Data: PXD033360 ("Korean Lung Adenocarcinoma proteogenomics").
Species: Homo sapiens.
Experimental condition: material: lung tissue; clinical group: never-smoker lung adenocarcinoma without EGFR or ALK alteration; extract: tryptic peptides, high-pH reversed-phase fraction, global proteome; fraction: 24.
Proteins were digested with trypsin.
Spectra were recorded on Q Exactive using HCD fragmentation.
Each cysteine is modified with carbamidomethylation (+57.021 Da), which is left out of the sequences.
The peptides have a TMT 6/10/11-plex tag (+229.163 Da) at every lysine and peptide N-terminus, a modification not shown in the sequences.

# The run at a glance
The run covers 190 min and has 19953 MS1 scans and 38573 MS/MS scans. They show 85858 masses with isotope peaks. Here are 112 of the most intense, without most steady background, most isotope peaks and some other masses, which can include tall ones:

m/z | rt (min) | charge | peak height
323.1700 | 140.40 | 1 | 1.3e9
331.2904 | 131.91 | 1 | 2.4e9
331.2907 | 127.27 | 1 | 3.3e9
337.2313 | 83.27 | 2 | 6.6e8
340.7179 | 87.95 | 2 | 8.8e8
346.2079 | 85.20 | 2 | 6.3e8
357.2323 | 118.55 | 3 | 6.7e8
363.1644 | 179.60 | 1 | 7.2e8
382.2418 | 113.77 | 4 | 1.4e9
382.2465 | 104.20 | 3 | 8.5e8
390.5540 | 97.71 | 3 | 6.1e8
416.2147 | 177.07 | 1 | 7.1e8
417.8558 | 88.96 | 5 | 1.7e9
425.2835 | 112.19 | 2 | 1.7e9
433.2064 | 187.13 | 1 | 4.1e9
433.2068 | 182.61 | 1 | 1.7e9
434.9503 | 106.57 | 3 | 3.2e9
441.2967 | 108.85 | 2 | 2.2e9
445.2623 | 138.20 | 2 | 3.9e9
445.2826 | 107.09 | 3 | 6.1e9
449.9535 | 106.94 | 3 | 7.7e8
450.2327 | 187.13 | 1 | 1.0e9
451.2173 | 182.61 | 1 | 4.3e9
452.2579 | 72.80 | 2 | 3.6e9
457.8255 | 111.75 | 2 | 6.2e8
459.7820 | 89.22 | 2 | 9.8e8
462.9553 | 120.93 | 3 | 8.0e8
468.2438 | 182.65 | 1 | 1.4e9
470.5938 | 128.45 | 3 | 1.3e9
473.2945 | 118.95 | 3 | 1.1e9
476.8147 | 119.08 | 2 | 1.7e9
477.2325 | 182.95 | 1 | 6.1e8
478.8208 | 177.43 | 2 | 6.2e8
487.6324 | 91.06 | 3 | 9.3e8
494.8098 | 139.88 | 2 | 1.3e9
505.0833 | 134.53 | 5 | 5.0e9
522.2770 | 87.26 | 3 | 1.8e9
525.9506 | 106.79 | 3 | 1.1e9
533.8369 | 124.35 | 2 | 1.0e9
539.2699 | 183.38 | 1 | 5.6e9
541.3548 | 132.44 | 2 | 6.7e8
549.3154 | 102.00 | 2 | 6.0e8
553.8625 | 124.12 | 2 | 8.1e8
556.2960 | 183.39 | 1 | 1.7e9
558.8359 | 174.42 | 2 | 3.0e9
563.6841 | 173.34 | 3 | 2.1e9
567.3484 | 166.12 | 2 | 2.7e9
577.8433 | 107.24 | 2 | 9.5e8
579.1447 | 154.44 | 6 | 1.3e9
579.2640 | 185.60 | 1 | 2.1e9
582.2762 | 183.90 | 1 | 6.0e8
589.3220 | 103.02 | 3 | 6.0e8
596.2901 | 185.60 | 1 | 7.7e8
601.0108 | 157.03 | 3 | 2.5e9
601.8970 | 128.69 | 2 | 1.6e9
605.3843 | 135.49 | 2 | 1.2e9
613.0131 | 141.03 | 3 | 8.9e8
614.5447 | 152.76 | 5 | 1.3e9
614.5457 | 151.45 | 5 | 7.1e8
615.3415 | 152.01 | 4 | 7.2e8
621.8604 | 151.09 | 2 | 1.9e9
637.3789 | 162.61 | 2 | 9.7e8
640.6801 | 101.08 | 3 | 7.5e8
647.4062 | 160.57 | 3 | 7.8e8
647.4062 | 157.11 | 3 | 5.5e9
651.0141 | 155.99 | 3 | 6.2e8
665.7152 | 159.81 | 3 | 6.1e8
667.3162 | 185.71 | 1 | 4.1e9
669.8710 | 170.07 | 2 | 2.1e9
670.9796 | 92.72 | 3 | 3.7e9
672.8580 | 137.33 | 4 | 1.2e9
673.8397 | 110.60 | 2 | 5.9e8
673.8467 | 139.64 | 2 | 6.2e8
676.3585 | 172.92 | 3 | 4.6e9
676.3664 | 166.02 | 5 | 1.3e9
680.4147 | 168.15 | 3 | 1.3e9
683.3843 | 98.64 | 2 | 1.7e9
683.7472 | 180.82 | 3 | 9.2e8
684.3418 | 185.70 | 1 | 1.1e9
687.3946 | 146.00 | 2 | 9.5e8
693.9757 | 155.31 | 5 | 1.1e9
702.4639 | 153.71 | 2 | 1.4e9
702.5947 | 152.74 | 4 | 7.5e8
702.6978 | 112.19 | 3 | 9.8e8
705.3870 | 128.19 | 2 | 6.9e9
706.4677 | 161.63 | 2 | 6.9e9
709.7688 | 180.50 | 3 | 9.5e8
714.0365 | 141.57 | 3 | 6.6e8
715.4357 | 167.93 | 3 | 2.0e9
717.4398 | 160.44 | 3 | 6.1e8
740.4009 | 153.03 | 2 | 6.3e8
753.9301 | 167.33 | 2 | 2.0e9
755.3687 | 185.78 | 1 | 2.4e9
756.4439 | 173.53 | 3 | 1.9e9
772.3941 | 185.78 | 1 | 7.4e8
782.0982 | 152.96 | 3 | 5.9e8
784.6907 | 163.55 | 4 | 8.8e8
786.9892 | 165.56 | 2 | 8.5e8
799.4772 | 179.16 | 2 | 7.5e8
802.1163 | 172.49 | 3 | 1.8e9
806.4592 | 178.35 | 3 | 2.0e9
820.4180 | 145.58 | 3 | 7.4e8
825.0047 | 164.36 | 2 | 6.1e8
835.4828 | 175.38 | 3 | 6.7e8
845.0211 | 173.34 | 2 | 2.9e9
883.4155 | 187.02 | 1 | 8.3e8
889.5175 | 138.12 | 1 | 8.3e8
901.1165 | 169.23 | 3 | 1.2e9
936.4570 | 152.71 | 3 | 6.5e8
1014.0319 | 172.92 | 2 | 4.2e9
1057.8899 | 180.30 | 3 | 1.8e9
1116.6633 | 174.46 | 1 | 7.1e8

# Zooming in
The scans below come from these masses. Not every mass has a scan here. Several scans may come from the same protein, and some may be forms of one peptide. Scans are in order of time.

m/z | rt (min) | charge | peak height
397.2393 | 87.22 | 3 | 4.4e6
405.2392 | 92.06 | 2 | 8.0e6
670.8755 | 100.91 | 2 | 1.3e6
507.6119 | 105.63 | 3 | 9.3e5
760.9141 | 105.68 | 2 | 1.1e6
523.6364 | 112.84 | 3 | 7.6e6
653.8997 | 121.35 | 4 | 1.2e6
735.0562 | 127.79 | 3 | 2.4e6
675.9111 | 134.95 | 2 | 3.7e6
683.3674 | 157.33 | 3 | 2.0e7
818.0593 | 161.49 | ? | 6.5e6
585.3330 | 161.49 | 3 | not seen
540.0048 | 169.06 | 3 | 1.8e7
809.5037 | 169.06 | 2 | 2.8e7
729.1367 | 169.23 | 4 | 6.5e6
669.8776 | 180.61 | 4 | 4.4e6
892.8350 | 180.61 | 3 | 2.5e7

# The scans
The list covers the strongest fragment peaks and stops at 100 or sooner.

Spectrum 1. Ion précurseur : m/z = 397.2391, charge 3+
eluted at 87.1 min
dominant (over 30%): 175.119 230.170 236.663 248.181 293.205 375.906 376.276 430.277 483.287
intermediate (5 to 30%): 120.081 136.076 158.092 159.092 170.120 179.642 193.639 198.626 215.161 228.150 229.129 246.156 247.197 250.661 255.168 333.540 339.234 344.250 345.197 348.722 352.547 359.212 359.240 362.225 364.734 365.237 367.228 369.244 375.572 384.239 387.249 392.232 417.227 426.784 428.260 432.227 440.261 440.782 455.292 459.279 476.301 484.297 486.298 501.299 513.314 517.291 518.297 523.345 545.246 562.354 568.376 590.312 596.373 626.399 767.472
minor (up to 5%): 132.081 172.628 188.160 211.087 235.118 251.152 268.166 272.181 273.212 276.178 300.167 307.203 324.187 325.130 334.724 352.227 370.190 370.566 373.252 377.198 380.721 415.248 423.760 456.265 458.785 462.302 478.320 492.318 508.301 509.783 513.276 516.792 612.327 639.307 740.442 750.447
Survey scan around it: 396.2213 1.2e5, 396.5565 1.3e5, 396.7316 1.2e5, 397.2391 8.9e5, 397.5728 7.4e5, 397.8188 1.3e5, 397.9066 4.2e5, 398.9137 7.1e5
Rank 1: RNLM[+15.9949]ALAR (0.99)
Source protein: Synaptic vesicle membrane protein VAT-1 homolog (VAT1, Q99536)
Annotation:
ion	m/z
precursor-CH4SO+++	375.906
cleaved tag	230.170
y1+	175.119
b2-NH3+	483.287
y4+	430.277
y5-CH4SO+	513.314
y1-NH3+	158.092
y3+	359.240
y2+	246.156
b2++	250.661
b1++	193.639
y2-NH3+	229.129
b3-NH3+	596.373
b5-CH4SO+	767.472
y6-CH4SO+	626.399
y7-CH4SO+	740.442
b3++	307.203
b7++	508.301
b4++	380.721

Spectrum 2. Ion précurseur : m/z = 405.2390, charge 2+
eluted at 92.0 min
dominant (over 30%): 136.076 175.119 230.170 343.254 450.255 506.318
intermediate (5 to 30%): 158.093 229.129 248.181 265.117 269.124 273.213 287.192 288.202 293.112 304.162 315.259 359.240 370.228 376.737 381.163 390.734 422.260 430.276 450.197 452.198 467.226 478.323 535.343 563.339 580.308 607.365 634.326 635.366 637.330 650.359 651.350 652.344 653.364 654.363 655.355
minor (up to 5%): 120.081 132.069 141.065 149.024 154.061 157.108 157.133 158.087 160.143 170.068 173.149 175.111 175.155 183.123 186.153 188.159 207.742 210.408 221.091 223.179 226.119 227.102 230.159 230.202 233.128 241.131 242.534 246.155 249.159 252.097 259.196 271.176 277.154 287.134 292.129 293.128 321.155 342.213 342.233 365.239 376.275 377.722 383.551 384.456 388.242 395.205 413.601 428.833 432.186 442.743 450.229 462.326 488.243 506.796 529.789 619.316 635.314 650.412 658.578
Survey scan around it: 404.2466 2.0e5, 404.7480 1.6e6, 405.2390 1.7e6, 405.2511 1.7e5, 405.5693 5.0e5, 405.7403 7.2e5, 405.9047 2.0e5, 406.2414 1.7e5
Rank 1: unknown

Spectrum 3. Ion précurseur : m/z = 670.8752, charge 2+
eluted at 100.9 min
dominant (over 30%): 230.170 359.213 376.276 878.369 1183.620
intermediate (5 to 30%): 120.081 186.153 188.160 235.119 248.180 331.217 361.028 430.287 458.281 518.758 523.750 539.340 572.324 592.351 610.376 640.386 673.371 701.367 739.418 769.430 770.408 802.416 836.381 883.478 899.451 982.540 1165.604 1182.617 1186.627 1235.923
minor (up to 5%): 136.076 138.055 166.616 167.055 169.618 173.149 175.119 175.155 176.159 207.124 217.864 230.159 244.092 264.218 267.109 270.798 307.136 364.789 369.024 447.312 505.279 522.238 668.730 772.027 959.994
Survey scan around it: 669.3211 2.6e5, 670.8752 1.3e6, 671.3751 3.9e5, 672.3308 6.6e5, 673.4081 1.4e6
Rank 1: EVNETYK (0.99)
Source protein: Protein mono-ADP-ribosyltransferase PARP14 (PARP14, Q460N5)
Annotation:
ion	m/z
cleaved tag	230.170
b1+	359.213
y1+	376.276
a1+	331.217
y3+	640.386
y2+	539.340
y6+	982.540
y5+	883.478
a2+	430.287
b2+	458.281
b4+	701.367
b3+	572.324
a4+	673.371
b5+	802.416
y4+	769.430
Imm-Y	136.076

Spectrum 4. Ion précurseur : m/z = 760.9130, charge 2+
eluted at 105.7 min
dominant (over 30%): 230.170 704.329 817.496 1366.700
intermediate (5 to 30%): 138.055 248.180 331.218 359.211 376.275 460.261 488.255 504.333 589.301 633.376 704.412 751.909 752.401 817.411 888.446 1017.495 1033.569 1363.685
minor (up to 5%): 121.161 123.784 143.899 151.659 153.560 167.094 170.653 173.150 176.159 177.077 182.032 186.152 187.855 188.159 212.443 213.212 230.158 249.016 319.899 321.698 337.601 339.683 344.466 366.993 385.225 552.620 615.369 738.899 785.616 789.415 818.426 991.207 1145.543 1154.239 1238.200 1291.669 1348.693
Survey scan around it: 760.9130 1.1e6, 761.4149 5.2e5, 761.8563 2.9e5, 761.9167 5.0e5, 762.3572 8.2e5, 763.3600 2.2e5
Rank 1: EETDIAEQK (0.99)
Source protein: CREB-binding protein (CREBBP, Q92793)
Annotation:
ion	m/z
b4+	704.329
cleaved tag	230.170
y5+	817.496
b5+	817.411
y1+	376.275
y2+	504.333
y4+	704.412
b6+	888.446
b2+	488.255
y3+	633.376
b1+	359.211
b7+	1017.495
a1+	331.218
precursor-H2O++	751.909
a2+	460.261
precursor-NH3++	752.401
y7+	1033.569
b3+	589.301
b8+	1145.543
y3-H2O+	615.369
a5+	789.415

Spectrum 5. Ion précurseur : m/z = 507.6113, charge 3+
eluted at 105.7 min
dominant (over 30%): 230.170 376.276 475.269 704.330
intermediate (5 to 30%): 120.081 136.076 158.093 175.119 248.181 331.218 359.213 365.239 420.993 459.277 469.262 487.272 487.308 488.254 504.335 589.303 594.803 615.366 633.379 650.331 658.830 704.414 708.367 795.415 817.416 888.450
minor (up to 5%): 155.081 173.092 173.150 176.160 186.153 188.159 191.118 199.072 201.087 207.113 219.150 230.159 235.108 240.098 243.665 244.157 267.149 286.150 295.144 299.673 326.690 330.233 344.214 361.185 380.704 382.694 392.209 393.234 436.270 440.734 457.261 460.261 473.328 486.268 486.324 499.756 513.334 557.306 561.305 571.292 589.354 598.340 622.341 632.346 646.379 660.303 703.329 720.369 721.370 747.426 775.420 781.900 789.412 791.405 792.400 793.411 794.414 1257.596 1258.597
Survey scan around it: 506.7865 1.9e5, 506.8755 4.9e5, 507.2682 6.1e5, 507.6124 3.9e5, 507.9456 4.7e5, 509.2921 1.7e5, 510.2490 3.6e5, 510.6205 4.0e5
Same neutral mass as scan 4, at another charge and at about the same time. Recurring here: that scan's b3+, b4+, b5+, b6+, y1+, y2+, y3+ and y4+.
Rank 1: EETDIAEQK (0.99)
Source protein: CREB-binding protein (CREBBP, Q92793)
Annotation:
ion	m/z
b4+	704.330
y1+	376.276
cleaved tag	230.170
y2+	504.335
y2-NH3+	487.308
b5+	817.416
y3+	633.379
a1+	331.218
y3-H2O+	615.366
b2+	488.254
b1+	359.213
b6+	888.450
b3+	589.303
y4+	704.414
internal AE	201.087
y2-NH3++	244.157
b3-H2O+	571.292
internal AE-CO	173.092
a3+	561.305
a2+	460.261
y2-H2O+	486.324

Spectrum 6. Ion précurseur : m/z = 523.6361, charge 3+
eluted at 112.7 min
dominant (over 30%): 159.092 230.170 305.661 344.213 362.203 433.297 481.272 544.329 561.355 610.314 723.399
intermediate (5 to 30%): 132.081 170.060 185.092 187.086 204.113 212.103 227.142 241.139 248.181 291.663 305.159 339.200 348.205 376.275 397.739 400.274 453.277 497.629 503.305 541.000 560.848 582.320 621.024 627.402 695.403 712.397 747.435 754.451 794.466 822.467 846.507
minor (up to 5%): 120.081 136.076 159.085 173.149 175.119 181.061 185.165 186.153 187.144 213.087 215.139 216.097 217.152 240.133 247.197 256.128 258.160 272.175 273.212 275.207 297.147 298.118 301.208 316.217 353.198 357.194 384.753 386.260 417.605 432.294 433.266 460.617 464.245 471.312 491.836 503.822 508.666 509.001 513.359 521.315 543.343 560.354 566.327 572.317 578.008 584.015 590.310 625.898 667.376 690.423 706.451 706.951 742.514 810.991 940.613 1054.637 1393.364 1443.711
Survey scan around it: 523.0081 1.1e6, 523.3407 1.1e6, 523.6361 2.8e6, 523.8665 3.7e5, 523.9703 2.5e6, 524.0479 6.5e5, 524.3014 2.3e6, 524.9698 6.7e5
Rank 1: NHELVWQGK (0.99)
Source protein: Protein mono-ADP-ribosyltransferase PARP14 (PARP14, Q460N5)
Annotation:
ion	m/z
b3++	305.661
y2+	433.297
b3+	610.314
b2+	481.272
Imm-W	159.092
cleaved tag	230.170
y3+	561.355
b4++	362.203
y3-NH3+	544.329
b4+	723.399
b1+	344.213
b2++	241.139
y4+	747.435
y1+	376.275
b5+	822.467
a2+	453.277
a4+	695.403
a5+	794.466
a3+	582.320
y5+	846.507
a1+	316.217
y3-H2O+	543.343
b3-NH3++	297.147
y2++	217.152
b4-H2O++	353.198
b2-NH3+	464.245
Probable co-eluting peptide: AVLNPTPIKR [z=3] - y1+ 175.119, b2+ 400.274, b3+ 513.359, b4+ 627.402, y4+ 742.514, y6+ 940.613

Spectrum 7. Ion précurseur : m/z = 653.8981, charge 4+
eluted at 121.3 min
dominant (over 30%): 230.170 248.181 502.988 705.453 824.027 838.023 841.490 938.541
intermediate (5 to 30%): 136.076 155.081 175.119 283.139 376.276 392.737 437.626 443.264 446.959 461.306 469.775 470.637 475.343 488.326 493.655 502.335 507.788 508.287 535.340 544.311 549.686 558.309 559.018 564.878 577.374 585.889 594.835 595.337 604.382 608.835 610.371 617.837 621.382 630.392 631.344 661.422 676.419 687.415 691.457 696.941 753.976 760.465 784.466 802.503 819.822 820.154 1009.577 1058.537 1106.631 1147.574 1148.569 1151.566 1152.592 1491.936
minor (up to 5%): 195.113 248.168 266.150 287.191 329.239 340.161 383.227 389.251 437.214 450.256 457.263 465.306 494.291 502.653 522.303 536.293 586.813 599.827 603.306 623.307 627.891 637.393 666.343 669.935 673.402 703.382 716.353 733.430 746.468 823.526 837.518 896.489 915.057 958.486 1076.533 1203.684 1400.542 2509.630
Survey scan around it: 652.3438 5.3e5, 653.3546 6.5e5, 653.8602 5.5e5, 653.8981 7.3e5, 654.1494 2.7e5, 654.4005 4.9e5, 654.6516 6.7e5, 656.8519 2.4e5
Rank 1: VKLQSRPAAPPAPGPGQLTLR (0.99)
Source protein: Synaptic vesicle membrane protein VAT-1 homolog (VAT1, Q99536)
Annotation:
ion	m/z
b10+++	502.988
y9+	938.541
cleaved tag	230.170
y8+	841.490
b12++	838.023
b9++	705.453
y7+	784.466
b11+++	535.340
y9++	469.775
y7++	392.737
y6+	687.415
b12+++	559.018
b9-NH3++	696.941
y10+	1009.577
b8-NH3++	661.422
y1+	175.119
y4+	502.335
b10++	753.976
b8+++	446.959
b6++	585.889
b11++	802.503
y11+	1106.631
b9+++	470.637
internal PGQ	283.139
b14+++	610.371
internal PG	155.081
b6-NH3++	577.374
y5+	630.392
b14++	915.057
b8++	669.935
y3+	389.251
internal PP	195.113
internal PGPGQ	437.214
internal GPGQ	340.161
b1+	329.239
y12+	1203.684
internal APP	266.150

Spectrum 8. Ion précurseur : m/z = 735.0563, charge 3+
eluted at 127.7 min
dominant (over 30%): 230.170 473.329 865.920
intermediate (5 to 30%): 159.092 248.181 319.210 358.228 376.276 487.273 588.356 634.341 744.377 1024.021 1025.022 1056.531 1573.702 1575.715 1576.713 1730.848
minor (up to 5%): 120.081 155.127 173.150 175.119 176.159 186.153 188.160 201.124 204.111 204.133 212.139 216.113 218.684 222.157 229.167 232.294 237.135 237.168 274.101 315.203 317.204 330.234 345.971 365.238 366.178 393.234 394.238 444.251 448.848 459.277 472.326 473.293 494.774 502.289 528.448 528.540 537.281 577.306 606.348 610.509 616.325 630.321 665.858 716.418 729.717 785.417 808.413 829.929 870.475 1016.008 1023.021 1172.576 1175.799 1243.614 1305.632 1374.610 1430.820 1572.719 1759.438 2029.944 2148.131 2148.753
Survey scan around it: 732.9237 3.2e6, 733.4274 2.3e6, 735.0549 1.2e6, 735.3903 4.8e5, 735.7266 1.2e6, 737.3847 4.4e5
Rank 1: QEFPREGWVEQDPK (0.99)
Source protein: Glycerol kinase 3 (GK3, Q14409) (or a close relative)
Annotation:
ion	m/z
y2+	473.329
cleaved tag	230.170
b12++	865.920
b2+	487.273
y1+	376.276
b3+	634.341
Imm-W	159.092
b12+	1730.848
b1+	358.228
b7-NH3+	1056.531
y3+	588.356
b10++	744.377
a1+	330.234
b5++	444.251
b3-H2O+	616.325
y4+	716.418
b11++	808.413
a2+	459.277
y2++	237.168
b7++	537.281
b5-NH3+	870.475
y11++	785.417
a3+	606.348
b8++	630.321
Imm-F	120.081

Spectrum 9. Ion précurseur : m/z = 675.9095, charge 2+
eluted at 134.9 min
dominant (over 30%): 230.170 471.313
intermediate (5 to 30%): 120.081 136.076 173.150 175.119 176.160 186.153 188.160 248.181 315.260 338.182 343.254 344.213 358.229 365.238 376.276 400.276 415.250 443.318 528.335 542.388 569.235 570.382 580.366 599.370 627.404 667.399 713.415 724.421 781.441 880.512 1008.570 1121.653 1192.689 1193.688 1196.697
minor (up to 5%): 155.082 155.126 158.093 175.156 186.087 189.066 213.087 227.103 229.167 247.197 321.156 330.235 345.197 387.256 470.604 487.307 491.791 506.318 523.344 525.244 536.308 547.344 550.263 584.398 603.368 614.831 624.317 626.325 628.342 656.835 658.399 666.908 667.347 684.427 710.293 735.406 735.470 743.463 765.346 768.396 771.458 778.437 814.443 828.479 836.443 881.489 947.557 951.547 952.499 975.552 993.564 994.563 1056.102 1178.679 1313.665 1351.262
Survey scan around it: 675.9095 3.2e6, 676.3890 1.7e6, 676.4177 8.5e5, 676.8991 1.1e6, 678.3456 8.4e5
Rank 1: LGAVGGSGFK (0.99)
Source protein: Elongator complex protein 1 (ELP1, O95163)
Annotation:
ion	m/z
cleaved tag	230.170
b3+	471.313
y6+	781.441
y1+	376.276
a1+	315.260
b1+	343.254
y9+	1008.570
a3+	443.318
b2+	400.276
b4+	570.382
y7+	880.512
y3+	580.366
y5+	724.421
y4+	667.399
a4+	542.388
b5+	627.404
Imm-F	120.081
b8+	828.479
y8+	951.547
y2+	523.344
b6+	684.427
a9+	947.557
a7+	743.463
precursor-H2O++	666.908
b7+	771.458
b9+	975.552
y2-NH3+	506.318

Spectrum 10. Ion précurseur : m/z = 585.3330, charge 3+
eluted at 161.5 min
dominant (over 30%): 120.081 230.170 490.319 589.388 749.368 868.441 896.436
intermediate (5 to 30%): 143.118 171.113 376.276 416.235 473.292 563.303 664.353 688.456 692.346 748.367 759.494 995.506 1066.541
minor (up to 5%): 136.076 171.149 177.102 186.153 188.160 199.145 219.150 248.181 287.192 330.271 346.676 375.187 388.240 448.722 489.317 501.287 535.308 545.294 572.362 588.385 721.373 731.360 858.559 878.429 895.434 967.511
Rank 1: GEFEGFVAVVNK (0.99)
Source protein: Dipeptidyl peptidase 3 (DPP3, Q9NY33)
Annotation:
ion	m/z
b5+	749.368
b6+	896.436
y2+	490.319
Imm-F	120.081
y3+	589.388
a6+	868.441
cleaved tag	230.170
y1+	376.276
b4+	692.346
b8+	1066.541
y4+	688.456
b7+	995.506
y5+	759.494
b2+	416.235
b3+	563.303
y2-NH3+	473.292
internal VA	171.113
internal VA-CO	143.118
a4+	664.353
internal VV-CO	171.149
a3+	535.308
a5+	721.373
a7+	967.511
y3-NH3+	572.362
a2+	388.240
b5-H2O+	731.360
y6+	858.559
b1+	287.192
b6-H2O+	878.429
internal VV	199.145
b3-H2O+	545.294

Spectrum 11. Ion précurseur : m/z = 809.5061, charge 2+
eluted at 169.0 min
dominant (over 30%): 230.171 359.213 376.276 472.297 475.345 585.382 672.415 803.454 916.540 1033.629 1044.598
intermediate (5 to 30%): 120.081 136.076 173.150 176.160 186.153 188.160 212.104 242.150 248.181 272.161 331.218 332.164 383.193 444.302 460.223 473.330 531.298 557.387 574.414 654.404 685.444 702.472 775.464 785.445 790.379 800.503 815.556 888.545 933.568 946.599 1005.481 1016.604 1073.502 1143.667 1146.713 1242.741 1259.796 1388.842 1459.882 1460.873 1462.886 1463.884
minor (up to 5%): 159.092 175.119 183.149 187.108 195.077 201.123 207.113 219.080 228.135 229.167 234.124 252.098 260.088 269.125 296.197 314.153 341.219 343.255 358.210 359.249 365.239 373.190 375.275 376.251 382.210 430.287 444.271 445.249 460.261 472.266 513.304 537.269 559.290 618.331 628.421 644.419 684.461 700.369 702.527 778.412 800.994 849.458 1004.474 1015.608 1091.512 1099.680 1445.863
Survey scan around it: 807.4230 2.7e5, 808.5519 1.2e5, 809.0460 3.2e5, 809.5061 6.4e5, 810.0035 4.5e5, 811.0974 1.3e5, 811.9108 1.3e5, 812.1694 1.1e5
Rank 1: ELISMIQVVK (0.99)
Source protein: Receptor-type tyrosine-protein phosphatase C (PTPRC, P08575)
Annotation:
ion	m/z
cleaved tag	230.171
b1+	359.213
b2+	472.297
y1+	376.276
b3+	585.382
b4+	672.415
y2+	475.345
b7+	1044.598
b5+	803.454
y7+	1033.629
b6+	916.540
y4+	702.472
y3+	574.414
a1+	331.218
b5-H2O+	785.445
b8+	1143.667
y5+	815.556
y8+	1146.713
a2+	444.302
a3+	557.387
y6+	946.599
b4-H2O+	654.404
internal IQ	242.150
y9+	1259.796
a5+	775.464
b9+	1242.741
y4-NH3+	685.444
precursor-H2O++	800.503
a6+	888.545
internal SMIQ	460.223
internal ISM	332.164
y7-NH3+	1016.604
internal SM	219.080
internal MIQ	373.190
y4-H2O+	684.461
internal QV	228.135
precursor-NH3++	800.994
a4+	644.419
internal ISM-H2O	314.153
internal IQV	341.219
y1-NH3+	359.249
internal LISM	445.249
internal IS	201.123

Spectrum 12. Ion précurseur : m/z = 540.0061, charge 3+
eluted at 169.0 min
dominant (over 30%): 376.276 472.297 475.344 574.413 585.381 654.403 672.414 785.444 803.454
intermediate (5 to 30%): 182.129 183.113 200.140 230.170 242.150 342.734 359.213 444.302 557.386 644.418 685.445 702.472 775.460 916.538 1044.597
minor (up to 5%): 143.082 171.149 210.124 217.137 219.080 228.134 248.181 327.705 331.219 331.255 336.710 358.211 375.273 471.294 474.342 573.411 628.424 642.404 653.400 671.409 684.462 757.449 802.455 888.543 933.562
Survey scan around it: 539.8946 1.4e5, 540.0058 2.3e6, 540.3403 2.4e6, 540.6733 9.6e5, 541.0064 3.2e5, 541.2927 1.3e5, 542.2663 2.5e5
The same neutral mass as scan 11, at another charge and at about the same time. The peaks in common include scan 11's b4+, b5+, b6+, b7+, y1+, y2+, y3+ and y4+.
Rank 1: ELISMIQVVK (0.99)
Source protein: Receptor-type tyrosine-protein phosphatase C (PTPRC, P08575)
Annotation:
ion	m/z
y2+	475.344
b4+	672.414
y1+	376.276
b5+	803.454
b4-H2O+	654.403
y3+	574.413
b3+	585.381
b2+	472.297
b5-H2O+	785.444
cleaved tag	230.170
b1+	359.213
y4-NH3+	685.445
y4+	702.472
a5+	775.460
b6+	916.538
a2+	444.302
internal IQ	242.150
b7+	1044.597
internal QV-CO	200.140
a4+	644.418
a3+	557.386
a1+	331.219
a6+	888.543
y4-H2O+	684.462
internal SM	219.080
internal QV	228.134

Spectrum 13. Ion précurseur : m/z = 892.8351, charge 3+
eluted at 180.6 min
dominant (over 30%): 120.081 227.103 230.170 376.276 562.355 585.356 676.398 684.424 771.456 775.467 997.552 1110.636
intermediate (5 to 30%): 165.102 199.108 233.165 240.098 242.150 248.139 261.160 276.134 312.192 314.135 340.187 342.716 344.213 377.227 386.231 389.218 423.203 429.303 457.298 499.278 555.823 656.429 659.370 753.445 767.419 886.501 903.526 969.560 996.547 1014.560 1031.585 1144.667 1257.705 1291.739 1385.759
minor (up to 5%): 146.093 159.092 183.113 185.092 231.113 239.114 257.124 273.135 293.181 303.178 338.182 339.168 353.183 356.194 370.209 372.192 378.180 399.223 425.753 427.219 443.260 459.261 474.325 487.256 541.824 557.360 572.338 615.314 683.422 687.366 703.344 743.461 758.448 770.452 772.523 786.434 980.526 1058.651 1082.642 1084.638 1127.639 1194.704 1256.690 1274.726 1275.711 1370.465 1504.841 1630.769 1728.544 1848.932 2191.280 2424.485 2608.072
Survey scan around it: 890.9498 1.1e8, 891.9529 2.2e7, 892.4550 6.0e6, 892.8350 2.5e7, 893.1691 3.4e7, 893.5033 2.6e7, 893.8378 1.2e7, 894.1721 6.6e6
Rank 1: NIQVSPEIFQFLQQVNWK (0.99)
Source protein: Protein mono-ADP-ribosyltransferase PARP14 (PARP14, Q460N5)
Annotation:
ion	m/z
b5+	771.456
b7+	997.552
y3+	676.398
b4+	684.424
b3+	585.356
y1+	376.276
y2+	562.355
b8+	1110.636
cleaved tag	230.170
internal PE	227.103
Imm-F	120.081
y4+	775.467
internal FQ	276.134
b2+	457.298
y5+	903.526
b5-H2O+	753.445
b1+	344.213
y6+	1031.585
b9+	1257.705
internal PEI	340.187
internal IFQ	389.218
y6-NH3+	1014.560
internal SPE	314.135
b10+	1385.759
y5-NH3+	886.501
a7+	969.560
a4+	656.429
internal IQ	242.150
internal IF-CO	233.165
internal IF	261.160
y3-NH3+	659.370
internal PE-CO	199.108
y7+	1144.667
internal FQ-CO	248.139
internal FQF	423.203
y8+	1291.739
a2+	429.303
internal LQQ	370.209
internal QQ	257.124
internal PEIFQ	615.314
a8+	1082.642
internal PEIF	487.256
internal SPEI	427.219
a3+	557.360
b7-NH3+	980.526
y7-NH3+	1127.639
internal SP	185.092
Imm-W	159.092
a5+	743.461
internal QQV	356.194

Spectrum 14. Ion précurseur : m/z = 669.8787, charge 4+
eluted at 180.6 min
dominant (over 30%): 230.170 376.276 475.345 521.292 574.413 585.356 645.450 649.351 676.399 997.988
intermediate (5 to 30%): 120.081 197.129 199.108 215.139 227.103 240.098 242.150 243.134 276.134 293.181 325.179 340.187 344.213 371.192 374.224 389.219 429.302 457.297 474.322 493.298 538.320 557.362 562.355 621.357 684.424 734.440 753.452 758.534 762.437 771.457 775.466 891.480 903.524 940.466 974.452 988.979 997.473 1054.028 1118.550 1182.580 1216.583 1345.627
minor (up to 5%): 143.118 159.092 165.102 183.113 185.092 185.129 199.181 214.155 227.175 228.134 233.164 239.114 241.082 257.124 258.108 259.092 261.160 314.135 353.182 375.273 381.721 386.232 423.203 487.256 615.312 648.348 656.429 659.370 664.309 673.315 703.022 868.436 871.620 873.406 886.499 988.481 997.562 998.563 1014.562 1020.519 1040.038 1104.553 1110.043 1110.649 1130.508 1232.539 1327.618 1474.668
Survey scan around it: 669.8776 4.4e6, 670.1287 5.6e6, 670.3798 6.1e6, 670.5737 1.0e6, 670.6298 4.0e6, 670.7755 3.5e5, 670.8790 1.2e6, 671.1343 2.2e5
Same neutral mass as scan 13, in a different charge state and at about the same time. Shared peaks include that scan's b3+, b4+, b5+, y1+, y2+, y3+, y4+ and y5+.
Rank 1: NIQVSPEIFQFLQQVNWK (0.99)
Source protein: Protein mono-ADP-ribosyltransferase PARP14 (PARP14, Q460N5)
Annotation:
ion	m/z
y1+	376.276
b3+	585.356
cleaved tag	230.170
y3+	676.399
Imm-F	120.081
b2+	457.297
b5+	771.457
y2+	562.355
b4+	684.424
b1+	344.213
y4+	775.466
internal PEI	340.187
a2+	429.302
internal IFQ	389.219
a3+	557.362
y5+	903.524
b5-H2O+	753.452
internal FQF	423.203
y3-NH3+	659.370
internal SPE	314.135
internal PEIFQ	615.312
Imm-W	159.092
a4+	656.429
y5-NH3+	886.499
y6-NH3+	1014.562
internal PEIF	487.256

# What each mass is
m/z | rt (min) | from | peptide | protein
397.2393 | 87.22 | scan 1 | RNLM[+15.9949]ALAR | VAT1
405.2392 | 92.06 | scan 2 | unassigned | -
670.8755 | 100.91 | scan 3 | EVNETYK | PARP14
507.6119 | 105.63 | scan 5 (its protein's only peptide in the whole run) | EETDIAEQK | CREBBP (rests on one peptide)
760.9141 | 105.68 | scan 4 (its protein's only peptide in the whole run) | EETDIAEQK | CREBBP (rests on one peptide)
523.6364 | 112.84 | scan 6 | NHELVWQGK | PARP14
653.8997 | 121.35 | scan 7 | VKLQSRPAAPPAPGPGQLTLR | VAT1
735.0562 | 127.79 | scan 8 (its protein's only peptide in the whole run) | QEFPREGWVEQDPK | GK3 (or a close relative) (rests on one peptide)
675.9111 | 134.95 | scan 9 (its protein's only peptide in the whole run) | LGAVGGSGFK | ELP1 (rests on one peptide)
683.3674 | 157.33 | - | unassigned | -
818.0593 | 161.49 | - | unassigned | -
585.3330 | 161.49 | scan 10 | GEFEGFVAVVNK | DPP3
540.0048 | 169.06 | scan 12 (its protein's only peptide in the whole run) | ELISMIQVVK | PTPRC (rests on one peptide)
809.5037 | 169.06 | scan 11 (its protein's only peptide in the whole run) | ELISMIQVVK | PTPRC (rests on one peptide)
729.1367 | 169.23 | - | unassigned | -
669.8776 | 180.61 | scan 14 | NIQVSPEIFQFLQQVNWK | PARP14
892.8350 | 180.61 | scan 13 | NIQVSPEIFQFLQQVNWK | PARP14

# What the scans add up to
- Scans 1 and 7: 2 peptides of Synaptic vesicle membrane protein VAT-1 homolog (VAT1, Q99536). These scans cover residues 62-82 and 296-303 of its 393 residues.
- Scans 3, 6, 13 and 14: 3 peptides of Protein mono-ADP-ribosyltransferase PARP14 (PARP14, Q460N5). These scans cover residues 72-80, 535-552 and 653-659 of its 1801 residues.